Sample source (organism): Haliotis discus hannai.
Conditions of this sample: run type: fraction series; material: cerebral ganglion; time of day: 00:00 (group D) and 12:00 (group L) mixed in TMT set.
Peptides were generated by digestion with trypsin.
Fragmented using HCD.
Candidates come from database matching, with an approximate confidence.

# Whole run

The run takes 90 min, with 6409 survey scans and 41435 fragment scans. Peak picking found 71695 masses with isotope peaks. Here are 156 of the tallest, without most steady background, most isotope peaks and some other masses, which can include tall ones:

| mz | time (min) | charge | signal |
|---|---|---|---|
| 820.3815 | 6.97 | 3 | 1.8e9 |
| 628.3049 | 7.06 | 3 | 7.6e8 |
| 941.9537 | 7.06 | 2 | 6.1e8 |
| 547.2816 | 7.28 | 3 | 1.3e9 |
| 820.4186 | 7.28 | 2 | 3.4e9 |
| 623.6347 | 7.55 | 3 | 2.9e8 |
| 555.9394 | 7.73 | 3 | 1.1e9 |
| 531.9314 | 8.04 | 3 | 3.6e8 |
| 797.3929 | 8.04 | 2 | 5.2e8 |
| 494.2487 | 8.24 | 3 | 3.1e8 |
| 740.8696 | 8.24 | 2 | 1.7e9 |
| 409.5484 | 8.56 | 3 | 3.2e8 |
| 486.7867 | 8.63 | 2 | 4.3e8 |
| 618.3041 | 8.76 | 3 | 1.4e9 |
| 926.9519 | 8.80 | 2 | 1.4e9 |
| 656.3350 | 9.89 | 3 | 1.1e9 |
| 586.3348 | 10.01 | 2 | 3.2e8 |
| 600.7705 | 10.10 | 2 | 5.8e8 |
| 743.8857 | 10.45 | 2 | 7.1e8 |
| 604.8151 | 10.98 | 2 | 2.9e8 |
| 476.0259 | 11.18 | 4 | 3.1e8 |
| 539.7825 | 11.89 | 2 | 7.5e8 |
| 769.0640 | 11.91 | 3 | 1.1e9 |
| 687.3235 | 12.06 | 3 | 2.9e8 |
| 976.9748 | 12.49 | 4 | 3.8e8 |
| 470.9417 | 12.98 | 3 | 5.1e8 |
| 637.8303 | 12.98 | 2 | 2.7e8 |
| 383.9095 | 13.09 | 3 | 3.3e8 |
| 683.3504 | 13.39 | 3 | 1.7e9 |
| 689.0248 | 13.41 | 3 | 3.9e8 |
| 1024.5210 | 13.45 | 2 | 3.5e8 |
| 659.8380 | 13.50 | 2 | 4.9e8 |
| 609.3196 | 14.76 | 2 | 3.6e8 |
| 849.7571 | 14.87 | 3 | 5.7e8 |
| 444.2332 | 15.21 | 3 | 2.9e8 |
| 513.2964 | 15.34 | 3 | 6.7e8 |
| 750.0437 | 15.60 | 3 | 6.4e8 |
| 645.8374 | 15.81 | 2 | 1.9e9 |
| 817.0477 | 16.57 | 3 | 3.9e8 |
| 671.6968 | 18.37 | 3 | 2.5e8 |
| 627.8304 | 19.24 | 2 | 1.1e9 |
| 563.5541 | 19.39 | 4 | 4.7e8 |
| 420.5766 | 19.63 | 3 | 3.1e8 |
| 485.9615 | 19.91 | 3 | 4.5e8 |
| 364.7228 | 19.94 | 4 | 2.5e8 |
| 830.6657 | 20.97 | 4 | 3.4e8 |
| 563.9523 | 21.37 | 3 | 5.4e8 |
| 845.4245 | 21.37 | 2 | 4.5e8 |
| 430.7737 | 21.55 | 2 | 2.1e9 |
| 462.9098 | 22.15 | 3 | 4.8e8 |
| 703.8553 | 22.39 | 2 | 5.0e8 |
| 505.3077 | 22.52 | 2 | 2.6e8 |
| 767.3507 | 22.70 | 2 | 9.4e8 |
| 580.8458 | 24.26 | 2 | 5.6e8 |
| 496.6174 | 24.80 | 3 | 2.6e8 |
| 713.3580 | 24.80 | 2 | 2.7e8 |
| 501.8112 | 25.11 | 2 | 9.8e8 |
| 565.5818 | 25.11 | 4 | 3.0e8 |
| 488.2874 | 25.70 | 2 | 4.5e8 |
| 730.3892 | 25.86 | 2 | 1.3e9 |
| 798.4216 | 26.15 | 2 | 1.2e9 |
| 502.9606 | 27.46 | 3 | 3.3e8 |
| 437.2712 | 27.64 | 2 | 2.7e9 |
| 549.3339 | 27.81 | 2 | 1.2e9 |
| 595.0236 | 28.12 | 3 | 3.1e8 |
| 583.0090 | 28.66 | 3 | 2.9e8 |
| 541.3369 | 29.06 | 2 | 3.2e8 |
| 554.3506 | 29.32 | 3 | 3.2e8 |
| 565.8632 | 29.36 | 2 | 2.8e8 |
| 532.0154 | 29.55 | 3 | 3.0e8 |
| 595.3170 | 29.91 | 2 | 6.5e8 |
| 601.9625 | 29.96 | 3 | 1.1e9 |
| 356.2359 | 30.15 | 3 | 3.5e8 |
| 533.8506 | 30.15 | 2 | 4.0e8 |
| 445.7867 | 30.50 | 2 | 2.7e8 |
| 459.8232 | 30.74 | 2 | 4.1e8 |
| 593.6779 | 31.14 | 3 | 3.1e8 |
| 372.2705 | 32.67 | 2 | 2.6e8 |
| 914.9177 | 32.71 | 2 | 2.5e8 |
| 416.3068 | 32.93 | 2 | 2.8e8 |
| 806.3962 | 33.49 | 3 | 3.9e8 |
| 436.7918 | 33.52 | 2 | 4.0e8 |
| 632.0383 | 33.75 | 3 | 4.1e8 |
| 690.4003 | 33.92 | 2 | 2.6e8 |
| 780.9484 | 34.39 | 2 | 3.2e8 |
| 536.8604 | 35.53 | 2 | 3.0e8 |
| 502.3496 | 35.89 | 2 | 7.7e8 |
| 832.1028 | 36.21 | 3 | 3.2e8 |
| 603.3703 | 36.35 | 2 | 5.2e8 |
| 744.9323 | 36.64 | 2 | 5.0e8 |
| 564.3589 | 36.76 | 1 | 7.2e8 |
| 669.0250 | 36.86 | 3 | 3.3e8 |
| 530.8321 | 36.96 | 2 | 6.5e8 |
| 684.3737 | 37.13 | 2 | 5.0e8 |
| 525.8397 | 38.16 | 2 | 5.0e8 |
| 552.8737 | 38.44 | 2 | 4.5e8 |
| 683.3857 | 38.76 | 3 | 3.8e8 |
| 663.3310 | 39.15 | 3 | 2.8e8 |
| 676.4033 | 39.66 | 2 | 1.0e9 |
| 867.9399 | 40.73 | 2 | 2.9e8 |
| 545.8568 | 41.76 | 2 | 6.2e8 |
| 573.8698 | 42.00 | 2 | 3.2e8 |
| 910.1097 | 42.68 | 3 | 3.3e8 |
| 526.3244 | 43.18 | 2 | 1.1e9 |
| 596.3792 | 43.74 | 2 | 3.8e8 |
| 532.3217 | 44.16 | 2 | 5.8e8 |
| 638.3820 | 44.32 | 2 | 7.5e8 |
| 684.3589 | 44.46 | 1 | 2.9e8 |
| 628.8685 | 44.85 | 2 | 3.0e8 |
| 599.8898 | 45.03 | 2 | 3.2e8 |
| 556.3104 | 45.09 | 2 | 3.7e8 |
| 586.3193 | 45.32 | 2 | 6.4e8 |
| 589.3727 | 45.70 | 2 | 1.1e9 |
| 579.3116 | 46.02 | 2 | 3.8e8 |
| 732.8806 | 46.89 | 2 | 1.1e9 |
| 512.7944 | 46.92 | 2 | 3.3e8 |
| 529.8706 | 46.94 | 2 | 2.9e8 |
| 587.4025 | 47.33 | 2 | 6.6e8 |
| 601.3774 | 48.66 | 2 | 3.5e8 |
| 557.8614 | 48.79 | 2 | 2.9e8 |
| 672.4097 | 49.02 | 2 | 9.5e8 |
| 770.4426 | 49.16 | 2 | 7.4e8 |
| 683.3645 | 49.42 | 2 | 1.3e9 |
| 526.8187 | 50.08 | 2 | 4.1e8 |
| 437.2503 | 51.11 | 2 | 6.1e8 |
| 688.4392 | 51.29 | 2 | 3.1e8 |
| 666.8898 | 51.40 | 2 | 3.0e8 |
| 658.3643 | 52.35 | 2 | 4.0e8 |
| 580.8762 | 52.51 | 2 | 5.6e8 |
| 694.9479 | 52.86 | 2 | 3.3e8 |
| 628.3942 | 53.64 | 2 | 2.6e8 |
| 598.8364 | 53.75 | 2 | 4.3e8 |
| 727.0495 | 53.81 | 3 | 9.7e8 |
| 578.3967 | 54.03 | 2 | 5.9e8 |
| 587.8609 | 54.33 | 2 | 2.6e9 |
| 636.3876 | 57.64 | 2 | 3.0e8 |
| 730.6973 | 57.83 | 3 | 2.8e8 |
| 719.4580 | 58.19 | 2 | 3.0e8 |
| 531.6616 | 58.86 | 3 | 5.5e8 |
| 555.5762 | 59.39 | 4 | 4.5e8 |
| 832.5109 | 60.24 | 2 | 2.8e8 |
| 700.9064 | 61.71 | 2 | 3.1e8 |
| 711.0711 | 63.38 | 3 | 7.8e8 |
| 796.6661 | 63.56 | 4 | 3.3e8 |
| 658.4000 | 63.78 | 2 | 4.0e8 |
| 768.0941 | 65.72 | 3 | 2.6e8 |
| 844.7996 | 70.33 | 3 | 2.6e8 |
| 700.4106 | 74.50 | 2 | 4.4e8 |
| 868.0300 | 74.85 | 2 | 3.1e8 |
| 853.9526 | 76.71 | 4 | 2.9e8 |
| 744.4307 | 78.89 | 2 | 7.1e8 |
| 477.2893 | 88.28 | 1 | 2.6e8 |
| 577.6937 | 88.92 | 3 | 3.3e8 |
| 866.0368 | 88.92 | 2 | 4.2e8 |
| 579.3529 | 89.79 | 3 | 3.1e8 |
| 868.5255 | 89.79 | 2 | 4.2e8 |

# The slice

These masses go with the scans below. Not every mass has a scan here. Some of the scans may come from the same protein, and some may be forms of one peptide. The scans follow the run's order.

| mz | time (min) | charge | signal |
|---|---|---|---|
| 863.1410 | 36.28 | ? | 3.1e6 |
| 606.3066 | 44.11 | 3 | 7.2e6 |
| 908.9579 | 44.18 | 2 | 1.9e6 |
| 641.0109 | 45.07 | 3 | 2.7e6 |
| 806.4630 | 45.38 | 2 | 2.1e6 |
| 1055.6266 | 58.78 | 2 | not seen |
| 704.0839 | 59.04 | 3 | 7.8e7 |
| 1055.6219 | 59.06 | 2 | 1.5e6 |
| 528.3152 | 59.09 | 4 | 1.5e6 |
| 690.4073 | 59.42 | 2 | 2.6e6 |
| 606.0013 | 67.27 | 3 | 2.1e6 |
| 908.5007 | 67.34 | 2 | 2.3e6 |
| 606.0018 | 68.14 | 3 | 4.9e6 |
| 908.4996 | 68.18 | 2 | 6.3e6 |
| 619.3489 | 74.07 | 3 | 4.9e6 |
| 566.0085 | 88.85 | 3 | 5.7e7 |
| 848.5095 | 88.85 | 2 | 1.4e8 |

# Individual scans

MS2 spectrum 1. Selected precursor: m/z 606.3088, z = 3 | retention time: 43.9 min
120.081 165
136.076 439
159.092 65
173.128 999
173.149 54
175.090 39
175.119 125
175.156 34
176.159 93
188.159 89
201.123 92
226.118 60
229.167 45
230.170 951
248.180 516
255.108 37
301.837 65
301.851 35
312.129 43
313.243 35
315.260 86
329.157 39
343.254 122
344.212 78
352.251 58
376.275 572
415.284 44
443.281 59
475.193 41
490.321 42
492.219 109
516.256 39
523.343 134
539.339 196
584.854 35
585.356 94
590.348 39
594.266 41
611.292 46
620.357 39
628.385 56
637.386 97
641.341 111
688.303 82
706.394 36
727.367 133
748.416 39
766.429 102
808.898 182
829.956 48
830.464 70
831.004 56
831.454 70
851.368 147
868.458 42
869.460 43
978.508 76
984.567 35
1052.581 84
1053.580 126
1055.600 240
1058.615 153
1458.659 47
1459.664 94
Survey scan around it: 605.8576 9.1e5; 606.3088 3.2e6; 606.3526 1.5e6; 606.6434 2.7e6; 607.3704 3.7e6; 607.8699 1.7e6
Annotated peaks:
ion	m/z
y1 +K(tmt)	376.28
y2 +F	523.34
y3 +N	637.39
y4 +E	766.43
y6 +PD	978.51
y8^2 +RF	641.34
y10^2 +GD	727.37
y11^2 +Y	808.90
b2 +SI	201.12
y3-NH3	620.36
y4-H2O	748.42
a2	173.13
int. GDR	329.16
int. YGDR	492.22
int. DRFP	516.26
Imm-F	120.08
Imm-Y	136.08
whole tag	230.17
Plausible peptides:
1) SIYGDRFPDENFK(tmt) (99%)
From: Peptidyl-prolyl cis-trans isomerase (PPIB, A0A0H4Q136, Haliotis discus)

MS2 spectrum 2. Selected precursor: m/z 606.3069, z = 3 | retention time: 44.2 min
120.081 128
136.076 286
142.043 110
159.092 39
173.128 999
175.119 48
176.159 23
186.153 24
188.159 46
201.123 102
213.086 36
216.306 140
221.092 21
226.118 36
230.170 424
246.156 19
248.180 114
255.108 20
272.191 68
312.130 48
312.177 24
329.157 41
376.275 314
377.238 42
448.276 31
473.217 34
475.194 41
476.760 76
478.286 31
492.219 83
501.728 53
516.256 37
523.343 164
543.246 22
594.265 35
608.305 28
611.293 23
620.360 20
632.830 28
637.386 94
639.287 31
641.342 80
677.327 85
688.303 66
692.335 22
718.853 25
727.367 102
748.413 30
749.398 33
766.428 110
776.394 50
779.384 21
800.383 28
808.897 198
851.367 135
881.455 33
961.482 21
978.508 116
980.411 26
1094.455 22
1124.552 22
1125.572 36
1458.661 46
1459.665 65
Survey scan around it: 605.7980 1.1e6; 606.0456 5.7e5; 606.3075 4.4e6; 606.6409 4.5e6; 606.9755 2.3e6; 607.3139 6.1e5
The same precursor as scan 1 and at about the same time. The peaks in common include scan 1's y1, y2, y3, y4, y6, y8^2, y10^2 and y11^2.
Annotated peaks:
ion	m/z
y1 +K(tmt)	376.28
y2 +F	523.34
y3 +N	637.39
y4 +E	766.43
y5 +D	881.46
y6 +P	978.51
y7 +F	1125.57
y8^2 +R	641.34
y10^2 +GD	727.37
y11^2 +Y	808.90
b2 +SI	201.12
b6	692.34
y3-NH3	620.36
y4-H2O	748.41
y4-NH3	749.40
y6-NH3	961.48
y8-NH3^2	632.83
y10-NH3^2	718.85
y11-NH3^2	800.38
a2	173.13
int. PD	213.09
int. YG	221.09
int. GDR	329.16
int. YGDR	492.22
int. DRFP	516.26
Imm-F	120.08
Imm-Y	136.08
whole tag	230.17
Plausible peptides:
1) SIYGDRFPDENFK(tmt) (99%)
From: Peptidyl-prolyl cis-trans isomerase (PPIB, A0A0H4Q136, Haliotis discus)

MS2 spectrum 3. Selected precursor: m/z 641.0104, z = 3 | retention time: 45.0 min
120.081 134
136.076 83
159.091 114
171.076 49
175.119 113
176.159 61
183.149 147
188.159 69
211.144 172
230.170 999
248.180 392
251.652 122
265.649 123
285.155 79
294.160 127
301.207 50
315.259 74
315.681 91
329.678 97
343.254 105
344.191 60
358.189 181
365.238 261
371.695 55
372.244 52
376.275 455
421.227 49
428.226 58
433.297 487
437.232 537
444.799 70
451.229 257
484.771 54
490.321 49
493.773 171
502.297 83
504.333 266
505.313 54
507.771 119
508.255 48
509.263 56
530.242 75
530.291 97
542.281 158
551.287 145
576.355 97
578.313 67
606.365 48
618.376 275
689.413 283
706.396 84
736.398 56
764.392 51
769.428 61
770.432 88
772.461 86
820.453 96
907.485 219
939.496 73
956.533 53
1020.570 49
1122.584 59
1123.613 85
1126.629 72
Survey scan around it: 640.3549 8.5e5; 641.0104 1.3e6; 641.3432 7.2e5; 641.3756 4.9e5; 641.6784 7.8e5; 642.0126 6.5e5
Annotated peaks:
ion	m/z
y1 +K(tmt)	376.28
y2 +G	433.30
y3 +A	504.33
y4 +N	618.38
y5 +A	689.41
y6 +M	820.45
y7 +S	907.49
y8 +L	1020.57
b2 +(tmt)-HY	530.29
b2^2	265.65
b3^2 +G	294.16
b4^2 +A	329.68
b5^2 +G	358.19
b6^2 +W	451.23
b7^2 +L	507.77
b8^2 +S	551.29
b3-H2O^2	285.16
b8-H2O^2	542.28
a2	502.30
int. AGWL	428.23
Imm-Y	136.08
Imm-W	159.09
whole tag	230.17
Plausible peptides:
1) (tmt)-HYGAGWLSMANAGK(tmt) (99%)
From: Peptidyl-prolyl cis-trans isomerase (PPIB, A0A0H4Q136, Haliotis discus)

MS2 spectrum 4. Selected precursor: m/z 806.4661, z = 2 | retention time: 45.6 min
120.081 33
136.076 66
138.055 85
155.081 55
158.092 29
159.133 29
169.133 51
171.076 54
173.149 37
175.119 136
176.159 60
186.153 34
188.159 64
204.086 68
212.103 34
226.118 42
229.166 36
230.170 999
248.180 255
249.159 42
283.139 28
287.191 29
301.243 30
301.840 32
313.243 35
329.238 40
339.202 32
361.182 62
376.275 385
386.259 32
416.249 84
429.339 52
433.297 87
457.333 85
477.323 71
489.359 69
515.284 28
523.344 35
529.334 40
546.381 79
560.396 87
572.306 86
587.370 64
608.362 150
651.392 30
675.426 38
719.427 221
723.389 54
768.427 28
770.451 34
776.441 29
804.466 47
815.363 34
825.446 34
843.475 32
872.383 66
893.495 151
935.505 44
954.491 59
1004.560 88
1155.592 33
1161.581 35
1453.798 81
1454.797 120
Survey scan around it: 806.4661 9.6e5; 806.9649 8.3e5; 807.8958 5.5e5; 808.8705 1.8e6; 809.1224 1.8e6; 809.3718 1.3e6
Annotated peaks:
ion	m/z
y1 +K(tmt)	376.28
y2 +T	477.32
y3 +M	608.36
y4 +D	723.39
y6 +GI	893.50
y8 +FD	1155.59
b2 +K(tmt)V	457.33
b4 +FD	719.43
b7 +GID	1004.56
b3-NH3	587.37
a2	429.34
Imm-F	120.08
whole tag	230.17
Plausible peptides:
1) K(tmt)VFDGIDMTK(tmt) (80%)
2) (tmt)-KVFDGIDMTK(tmt) (10%)
The site of the modification is ambiguous.
From: Calmodulin-like protein 3 (A0A565DC68, Haliotis discus)

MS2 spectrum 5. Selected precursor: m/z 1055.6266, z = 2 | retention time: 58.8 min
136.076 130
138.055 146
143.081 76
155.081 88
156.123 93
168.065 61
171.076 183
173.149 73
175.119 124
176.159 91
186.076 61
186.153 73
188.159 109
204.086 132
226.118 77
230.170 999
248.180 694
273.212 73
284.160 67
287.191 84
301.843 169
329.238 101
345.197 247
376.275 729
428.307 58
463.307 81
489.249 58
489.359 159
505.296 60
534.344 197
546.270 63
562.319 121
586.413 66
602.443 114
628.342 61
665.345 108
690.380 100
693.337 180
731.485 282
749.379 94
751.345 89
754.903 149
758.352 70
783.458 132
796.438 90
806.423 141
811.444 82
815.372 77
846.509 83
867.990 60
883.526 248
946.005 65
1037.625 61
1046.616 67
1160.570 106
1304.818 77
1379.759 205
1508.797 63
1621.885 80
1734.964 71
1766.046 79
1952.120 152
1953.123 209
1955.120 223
Annotated peaks:
ion	m/z
y1 +K(tmt)	376.28
y2 +I	489.36
y3 +L	602.44
y4 +E	731.49
y5 +D	846.51
y7 +TK(tmt)	1304.82
y12	1766.05
y12^2	883.53
b1 +(tmt)-D	345.20
b3 +GS	489.25
b4 +G	546.27
b5 +F	693.34
b6 +I	806.42
b9 +TK(tmt)D	1379.76
b9^2	690.38
b10 +E	1508.80
b10^2	754.90
b11 +L	1621.89
b11^2	811.44
b12 +I	1734.96
b12^2	867.99
a5	665.35
parent-H2O^2	1046.62
whole tag	230.17
Plausible peptides:
1) (tmt)-DGSGFITK(tmt)DELIK(tmt) (99%)
From: Calmodulin-like protein 3 (A0A565DC68, Haliotis discus)

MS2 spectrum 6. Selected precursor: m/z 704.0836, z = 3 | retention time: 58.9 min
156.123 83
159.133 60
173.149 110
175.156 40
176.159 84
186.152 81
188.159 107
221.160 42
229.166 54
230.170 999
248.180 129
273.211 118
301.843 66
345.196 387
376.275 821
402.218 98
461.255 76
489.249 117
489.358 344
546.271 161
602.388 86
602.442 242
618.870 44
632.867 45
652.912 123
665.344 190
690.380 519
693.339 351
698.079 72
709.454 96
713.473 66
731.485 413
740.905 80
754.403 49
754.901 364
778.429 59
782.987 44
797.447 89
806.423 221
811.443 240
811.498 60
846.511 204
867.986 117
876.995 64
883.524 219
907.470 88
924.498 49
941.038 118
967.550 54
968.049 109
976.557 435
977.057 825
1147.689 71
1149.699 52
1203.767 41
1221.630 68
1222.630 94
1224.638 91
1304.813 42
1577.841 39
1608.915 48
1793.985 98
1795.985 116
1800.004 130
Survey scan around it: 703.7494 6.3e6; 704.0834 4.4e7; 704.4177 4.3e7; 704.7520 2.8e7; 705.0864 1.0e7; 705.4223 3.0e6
The same neutral mass as scan 5, at another charge and at about the same time. Shared peaks include scan 5's b12^2, y1, y2, y3, y4, y5, y7 and y12^2.
Annotated peaks:
ion	m/z
y1 +K(tmt)	376.28
y2 +I	489.36
y3 +L	602.44
y4 +E	731.49
y5 +D	846.51
y6 +K(tmt)	1203.77
y6^2	602.39
y7 +T	1304.81
y7^2	652.91
y8^2 +I	709.45
y9^2 +F	782.99
y10^2 +G	811.50
y12^2 +GS	883.52
b1 +(tmt)-D	345.20
b2 +G	402.22
b3 +S	489.25
b4 +G	546.27
b5 +F	693.34
b6 +I	806.42
b7 +T	907.47
b8^2 +K(tmt)	632.87
b9^2 +D	690.38
b10^2 +E	754.90
b11^2 +L	811.44
b12^2 +I	867.99
y4-H2O	713.47
a3	461.26
a5	665.34
a6	778.43
parent-H2O^3	698.08
whole tag	230.17
Plausible peptides:
1) (tmt)-DGSGFITK(tmt)DELIK(tmt) (99%)
From: Calmodulin-like protein 3 (A0A565DC68, Haliotis discus)

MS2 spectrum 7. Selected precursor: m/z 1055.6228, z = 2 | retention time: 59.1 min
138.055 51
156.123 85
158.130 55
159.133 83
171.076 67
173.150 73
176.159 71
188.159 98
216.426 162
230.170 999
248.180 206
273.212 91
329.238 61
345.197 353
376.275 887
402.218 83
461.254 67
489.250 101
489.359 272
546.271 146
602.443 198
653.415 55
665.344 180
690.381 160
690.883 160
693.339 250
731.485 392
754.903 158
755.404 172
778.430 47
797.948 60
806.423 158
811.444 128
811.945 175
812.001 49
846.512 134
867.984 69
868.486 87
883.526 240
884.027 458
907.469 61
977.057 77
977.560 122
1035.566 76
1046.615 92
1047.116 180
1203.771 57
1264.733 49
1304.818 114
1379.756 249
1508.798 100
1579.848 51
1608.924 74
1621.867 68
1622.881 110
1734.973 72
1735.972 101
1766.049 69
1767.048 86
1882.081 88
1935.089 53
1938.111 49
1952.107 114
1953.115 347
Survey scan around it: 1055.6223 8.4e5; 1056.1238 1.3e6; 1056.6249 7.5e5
Same neutral mass as scan 6, at another charge and at about the same time. Shared peaks include that scan's y1, y2, y3, y4, y5, y6, y7 and y12^2.
Annotated peaks:
ion	m/z
y1 +K(tmt)	376.28
y2 +I	489.36
y3 +L	602.44
y4 +E	731.49
y5 +D	846.51
y6 +K(tmt)	1203.77
y7 +T	1304.82
y12	1766.05
y12^2	883.53
b1 +(tmt)-D	345.20
b2 +G	402.22
b3 +S	489.25
b4 +G	546.27
b5 +F	693.34
b6 +I	806.42
b7 +T	907.47
b8 +K(tmt)	1264.73
b9 +D	1379.76
b9^2	690.38
b10 +E	1508.80
b10^2	754.90
b11 +L	1621.87
b11^2	811.44
b12 +I	1734.97
b12^2	867.98
a3	461.25
a5	665.34
a6	778.43
parent-H2O^2	1046.62
parent-NH3^2	1047.12
whole tag	230.17
b9^2 isotope	690.88
b10^2 isotope	755.40
b11^2 isotope	811.95
b12^2 isotope	868.49
y12^2 isotope	884.03
b11 isotope	1622.88
b12 isotope	1735.97
y12 isotope	1767.05
Plausible peptides:
1) (tmt)-DGSGFITK(tmt)DELIK(tmt) (99%)
From: Calmodulin-like protein 3 (A0A565DC68, Haliotis discus)

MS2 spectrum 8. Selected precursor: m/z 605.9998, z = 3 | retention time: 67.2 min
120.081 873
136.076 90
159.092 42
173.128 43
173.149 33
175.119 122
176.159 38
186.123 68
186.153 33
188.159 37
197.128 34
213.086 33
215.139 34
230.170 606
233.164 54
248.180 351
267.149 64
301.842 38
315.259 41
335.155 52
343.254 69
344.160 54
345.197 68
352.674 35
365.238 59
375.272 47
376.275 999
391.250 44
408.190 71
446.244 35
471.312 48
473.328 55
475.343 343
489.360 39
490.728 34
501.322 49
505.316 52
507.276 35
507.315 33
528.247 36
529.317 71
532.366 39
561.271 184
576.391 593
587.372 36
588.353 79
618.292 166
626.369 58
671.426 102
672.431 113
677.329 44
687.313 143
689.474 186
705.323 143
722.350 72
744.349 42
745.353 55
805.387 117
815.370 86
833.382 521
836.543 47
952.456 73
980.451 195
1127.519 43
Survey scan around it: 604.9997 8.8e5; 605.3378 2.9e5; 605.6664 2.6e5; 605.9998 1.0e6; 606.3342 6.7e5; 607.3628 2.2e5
Annotated peaks:
ion	m/z
y1 +K(tmt)	376.28
y2 +V	475.34
y3 +T	576.39
y4 +I	689.47
y5 +F	836.54
b1 +(tmt)-D	345.20
b2 +T	446.24
b3 +N(deam)	561.27
b4 +G	618.29
b5 +S	705.32
b6 +Q	833.38
b7 +F	980.45
b8 +F	1127.52
b5-H2O	687.31
b6-H2O	815.37
a5	677.33
a6	805.39
a7	952.46
int. IT-H2O	197.13
int. IT	215.14
Imm-F	120.08
whole tag	230.17
Plausible peptides:
1) (tmt)-DTN(deam)GSQFFITVK(tmt) (99%)
From: Peptidyl-prolyl cis-trans isomerase (PPIB, A0A0H4Q136, Haliotis discus)

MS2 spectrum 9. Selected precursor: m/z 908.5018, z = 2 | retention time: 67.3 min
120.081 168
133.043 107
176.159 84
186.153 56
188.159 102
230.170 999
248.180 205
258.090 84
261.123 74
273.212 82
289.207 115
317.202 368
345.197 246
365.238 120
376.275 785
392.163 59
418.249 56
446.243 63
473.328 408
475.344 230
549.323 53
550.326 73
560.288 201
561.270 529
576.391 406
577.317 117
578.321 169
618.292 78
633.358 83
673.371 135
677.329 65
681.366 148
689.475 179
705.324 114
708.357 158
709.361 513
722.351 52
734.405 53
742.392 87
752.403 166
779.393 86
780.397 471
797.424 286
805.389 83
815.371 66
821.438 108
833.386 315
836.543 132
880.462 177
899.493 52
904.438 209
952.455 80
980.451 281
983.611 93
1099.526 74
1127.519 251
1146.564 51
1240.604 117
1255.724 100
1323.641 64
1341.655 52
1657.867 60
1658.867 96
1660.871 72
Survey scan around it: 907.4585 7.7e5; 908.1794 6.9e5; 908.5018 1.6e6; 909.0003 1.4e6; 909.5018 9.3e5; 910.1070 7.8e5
Same neutral mass as scan 8, in a different charge state and at about the same time. The peaks in common include that scan's b6, b7, b8, y1, y2, y3, y4 and y5.
Annotated peaks:
ion	m/z
y1 +K(tmt)	376.28
y2 +V	475.34
y3 +T	576.39
y4 +I	689.48
y5 +F	836.54
y6 +F	983.61
y9 +GSQ	1255.72
b1 +(tmt)-D	345.20
b2 +T	446.24
b3 +N(deam)	561.27
b4 +G	618.29
b5 +S	705.32
b6 +Q	833.39
b7 +F	980.45
b8 +F	1127.52
b9 +I	1240.60
b10 +T	1341.66
b6-H2O	815.37
b10-H2O	1323.64
a1	317.20
a2	418.25
a5	677.33
a6	805.39
a7	952.46
a8	1099.53
parent-H2O^2	899.49
Imm-F	120.08
whole tag	230.17
Plausible peptides:
1) (tmt)-DTN(deam)GSQFFITVK(tmt) (99%)
From: Peptidyl-prolyl cis-trans isomerase (PPIB, A0A0H4Q136, Haliotis discus)

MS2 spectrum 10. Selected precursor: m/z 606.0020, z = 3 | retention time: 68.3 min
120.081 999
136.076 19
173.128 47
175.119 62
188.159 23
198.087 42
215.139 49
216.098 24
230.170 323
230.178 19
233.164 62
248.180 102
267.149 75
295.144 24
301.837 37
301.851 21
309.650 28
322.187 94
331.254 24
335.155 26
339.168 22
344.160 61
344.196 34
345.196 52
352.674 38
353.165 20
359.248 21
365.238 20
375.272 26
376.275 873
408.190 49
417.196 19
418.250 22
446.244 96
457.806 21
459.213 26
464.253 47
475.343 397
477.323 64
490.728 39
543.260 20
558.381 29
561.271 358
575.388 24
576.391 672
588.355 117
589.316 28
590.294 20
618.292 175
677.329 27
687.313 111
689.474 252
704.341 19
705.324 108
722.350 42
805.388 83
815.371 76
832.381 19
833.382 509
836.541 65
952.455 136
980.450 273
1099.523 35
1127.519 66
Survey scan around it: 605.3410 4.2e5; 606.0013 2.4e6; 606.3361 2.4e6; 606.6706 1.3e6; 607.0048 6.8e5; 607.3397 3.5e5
Same neutral mass as scan 9, at another charge. Shared peaks include scan 9's b6, b7, b8, y1, y2, y3, y4 and y5.
Annotated peaks:
ion	m/z
y1 +K(tmt)	376.28
y2 +V	475.34
y3 +T	576.39
y4 +I	689.47
y5 +F	836.54
b1 +(tmt)-D	345.20
b2 +T	446.24
b3 +N(deam)	561.27
b4 +G	618.29
b5 +S	705.32
b6 +Q	833.38
b7 +F	980.45
b8 +F	1127.52
y1-NH3	359.25
y3-H2O	558.38
b3-H2O	543.26
b5-H2O	687.31
b6-H2O	815.37
a2	418.25
a4	590.29
a5	677.33
a6	805.39
a7	952.46
a8	1099.52
int. SQ-H2O	198.09
int. IT	215.14
int. SQ	216.10
int. FF-CO	267.15
int. FF	295.14
Imm-F	120.08
whole tag	230.17
Plausible peptides:
1) (tmt)-DTN(deam)GSQFFITVK(tmt) (99%)
From: Peptidyl-prolyl cis-trans isomerase (PPIB, A0A0H4Q136, Haliotis discus)

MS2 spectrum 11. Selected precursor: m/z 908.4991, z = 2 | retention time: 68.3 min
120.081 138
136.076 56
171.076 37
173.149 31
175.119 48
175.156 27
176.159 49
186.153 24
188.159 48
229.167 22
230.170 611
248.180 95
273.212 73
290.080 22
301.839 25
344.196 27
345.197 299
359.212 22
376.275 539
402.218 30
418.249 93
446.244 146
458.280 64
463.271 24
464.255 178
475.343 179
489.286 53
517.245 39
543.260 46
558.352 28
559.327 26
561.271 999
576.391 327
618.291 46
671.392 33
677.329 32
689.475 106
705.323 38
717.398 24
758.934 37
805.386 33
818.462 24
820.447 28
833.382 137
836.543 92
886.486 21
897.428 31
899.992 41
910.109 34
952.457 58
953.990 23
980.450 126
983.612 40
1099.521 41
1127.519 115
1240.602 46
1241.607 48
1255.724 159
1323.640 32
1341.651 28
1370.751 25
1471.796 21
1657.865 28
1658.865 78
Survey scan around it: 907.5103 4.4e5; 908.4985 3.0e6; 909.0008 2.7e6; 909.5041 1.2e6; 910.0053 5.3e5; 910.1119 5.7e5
Same neutral mass as scan 10, at another charge and at about the same time. The peaks in common include scan 10's b6, b7, b8, y1, y2, y3, y4 and y5.
Annotated peaks:
ion	m/z
y1 +K(tmt)	376.28
y2 +V	475.34
y3 +T	576.39
y4 +I	689.48
y5 +F	836.54
y6 +F	983.61
y9 +GSQ	1255.72
y10 +N(deam)	1370.75
y11 +T	1471.80
b1 +(tmt)-D	345.20
b2 +T	446.24
b3 +N(deam)	561.27
b4 +G	618.29
b5 +S	705.32
b6 +Q	833.38
b7 +F	980.45
b8 +F	1127.52
b9 +I	1240.60
b10 +T	1341.65
b3-H2O	543.26
b10-H2O	1323.64
a2	418.25
a5	677.33
a6	805.39
a7	952.46
a8	1099.52
Imm-F	120.08
whole tag	230.17
b9 isotope	1241.61
Plausible peptides:
1) (tmt)-DTN(deam)GSQFFITVK(tmt) (99%)
From: Peptidyl-prolyl cis-trans isomerase (PPIB, A0A0H4Q136, Haliotis discus)

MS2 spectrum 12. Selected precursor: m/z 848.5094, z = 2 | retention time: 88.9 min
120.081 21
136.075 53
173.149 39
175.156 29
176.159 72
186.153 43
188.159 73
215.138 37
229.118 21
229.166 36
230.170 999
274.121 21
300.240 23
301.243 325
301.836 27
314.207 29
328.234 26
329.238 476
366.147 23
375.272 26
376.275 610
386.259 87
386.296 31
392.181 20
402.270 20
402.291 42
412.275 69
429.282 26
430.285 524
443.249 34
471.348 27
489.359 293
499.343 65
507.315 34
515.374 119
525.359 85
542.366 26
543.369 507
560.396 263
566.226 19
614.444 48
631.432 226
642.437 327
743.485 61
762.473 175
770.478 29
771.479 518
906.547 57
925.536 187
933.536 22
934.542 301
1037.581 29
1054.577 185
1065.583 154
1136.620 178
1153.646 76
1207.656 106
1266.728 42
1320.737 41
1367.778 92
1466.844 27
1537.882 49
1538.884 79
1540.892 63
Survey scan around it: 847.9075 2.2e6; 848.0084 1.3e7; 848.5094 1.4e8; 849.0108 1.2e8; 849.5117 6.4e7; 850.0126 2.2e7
Annotated peaks:
ion	m/z
y1 +K(tmt)	376.28
y2 +I	489.36
y3 +A	560.40
y4 +A	631.43
y5 +M	762.47
y6 +Y	925.54
y7 +E	1054.58
y8 +V	1153.65
y9 +L	1266.73
y10 +T	1367.78
b1 +(tmt)-V	329.24
b2 +T	430.29
b3 +L	543.37
b4 +V	642.44
b5 +E	771.48
b6 +Y	934.54
b7 +M	1065.58
b8 +A	1136.62
b9 +A	1207.66
b10 +I	1320.74
y2-H2O	471.35
b2-H2O	412.28
b3-H2O	525.36
a1	301.24
a2	402.29
a3	515.37
a4	614.44
a5	743.49
a6	906.55
a7	1037.58
int. TL	215.14
int. VE	229.12
int. MAA	274.12
int. TLV	314.21
int. YMA	366.15
int. VEY	392.18
int. TLVE	443.25
Imm-Y	136.08
whole tag	230.17
Plausible peptides:
1) (tmt)-VTLVEYMAAIK(tmt) (99%)
From: Calmodulin-like protein 3 (A0A565DC68, Haliotis discus)

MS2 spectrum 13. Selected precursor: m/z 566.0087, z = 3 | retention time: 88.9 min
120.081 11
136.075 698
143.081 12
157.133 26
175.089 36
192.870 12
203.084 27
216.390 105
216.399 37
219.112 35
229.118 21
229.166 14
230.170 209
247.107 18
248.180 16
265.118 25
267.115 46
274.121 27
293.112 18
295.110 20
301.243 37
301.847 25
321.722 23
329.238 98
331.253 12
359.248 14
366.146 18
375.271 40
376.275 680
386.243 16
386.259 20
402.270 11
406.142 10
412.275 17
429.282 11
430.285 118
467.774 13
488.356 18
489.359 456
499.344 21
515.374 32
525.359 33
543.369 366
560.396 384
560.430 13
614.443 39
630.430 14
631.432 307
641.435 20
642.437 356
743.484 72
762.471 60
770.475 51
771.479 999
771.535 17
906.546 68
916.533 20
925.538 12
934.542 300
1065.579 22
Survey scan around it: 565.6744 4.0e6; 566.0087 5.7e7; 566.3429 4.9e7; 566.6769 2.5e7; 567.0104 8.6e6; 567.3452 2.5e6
Same neutral mass as scan 12, in a different charge state and at about the same time. The peaks in common include scan 12's b6, b7, y1, y2, y3, y4, y5 and y6.
Annotated peaks:
ion	m/z
y1 +K(tmt)	376.28
y2 +I	489.36
y3 +A	560.40
y4 +A	631.43
y5 +M	762.47
y6 +Y	925.54
b1 +(tmt)-V	329.24
b2 +T	430.29
b3 +L	543.37
b4 +V	642.44
b5 +E	771.48
b6 +Y	934.54
b7 +M	1065.58
y1-NH3	359.25
b2-H2O	412.28
b3-H2O	525.36
b6-H2O	916.53
a1	301.24
a3	515.37
a4	614.44
a5	743.48
a6	906.55
int. AA	143.08
int. MA-CO	175.09
int. MA	203.08
int. VE	229.12
int. EY-CO	265.12
int. YM-CO	267.12
int. MAA	274.12
int. EY	293.11
int. YM	295.11
int. YMA	366.15
Imm-Y	136.08
whole tag	230.17
Plausible peptides:
1) (tmt)-VTLVEYMAAIK(tmt) (99%)
From: Calmodulin-like protein 3 (A0A565DC68, Haliotis discus)

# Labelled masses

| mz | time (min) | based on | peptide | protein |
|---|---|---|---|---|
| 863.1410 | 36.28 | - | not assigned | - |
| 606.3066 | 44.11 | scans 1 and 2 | SIYGDRFPDENFK(tmt) | PPIB |
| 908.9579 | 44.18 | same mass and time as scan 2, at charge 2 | SIYGDRFPDENFK(tmt) | PPIB |
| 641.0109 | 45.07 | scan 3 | (tmt)-HYGAGWLSMANAGK(tmt) | PPIB |
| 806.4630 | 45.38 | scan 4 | K(tmt)VFDGIDMTK(tmt) (site uncertain) | Calmodulin-like protein 3 (A0A565DC68) |
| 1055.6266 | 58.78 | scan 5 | (tmt)-DGSGFITK(tmt)DELIK(tmt) | Calmodulin-like protein 3 (A0A565DC68) |
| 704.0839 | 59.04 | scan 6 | (tmt)-DGSGFITK(tmt)DELIK(tmt) | Calmodulin-like protein 3 (A0A565DC68) |
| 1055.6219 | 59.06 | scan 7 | (tmt)-DGSGFITK(tmt)DELIK(tmt) | Calmodulin-like protein 3 (A0A565DC68) |
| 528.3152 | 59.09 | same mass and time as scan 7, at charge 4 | (tmt)-DGSGFITK(tmt)DELIK(tmt) | Calmodulin-like protein 3 (A0A565DC68) |
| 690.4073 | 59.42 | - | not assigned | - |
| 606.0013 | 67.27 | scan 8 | (tmt)-DTN(deam)GSQFFITVK(tmt) | PPIB |
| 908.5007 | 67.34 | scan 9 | (tmt)-DTN(deam)GSQFFITVK(tmt) | PPIB |
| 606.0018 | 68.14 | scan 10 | (tmt)-DTN(deam)GSQFFITVK(tmt) | PPIB |
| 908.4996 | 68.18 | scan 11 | (tmt)-DTN(deam)GSQFFITVK(tmt) | PPIB |
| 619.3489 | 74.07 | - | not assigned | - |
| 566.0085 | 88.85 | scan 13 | (tmt)-VTLVEYMAAIK(tmt) | Calmodulin-like protein 3 (A0A565DC68) |
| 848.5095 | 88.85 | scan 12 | (tmt)-VTLVEYMAAIK(tmt) | Calmodulin-like protein 3 (A0A565DC68) |

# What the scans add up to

- Scans 1, 2, 3, 8, 9, 10 and 11: 3 peptides of Peptidyl-prolyl cis-trans isomerase (PPIB, A0A0H4Q136, Haliotis discus). These scans cover residues 106-118 and 121-146 of its 189 residues.
- Scans 4, 5, 6, 7, 12 and 13: 3 peptides of Calmodulin-like protein 3 (A0A565DC68, Haliotis discus). These scans cover residues 121-130, 134-144 and 236-248 of its 295 residues.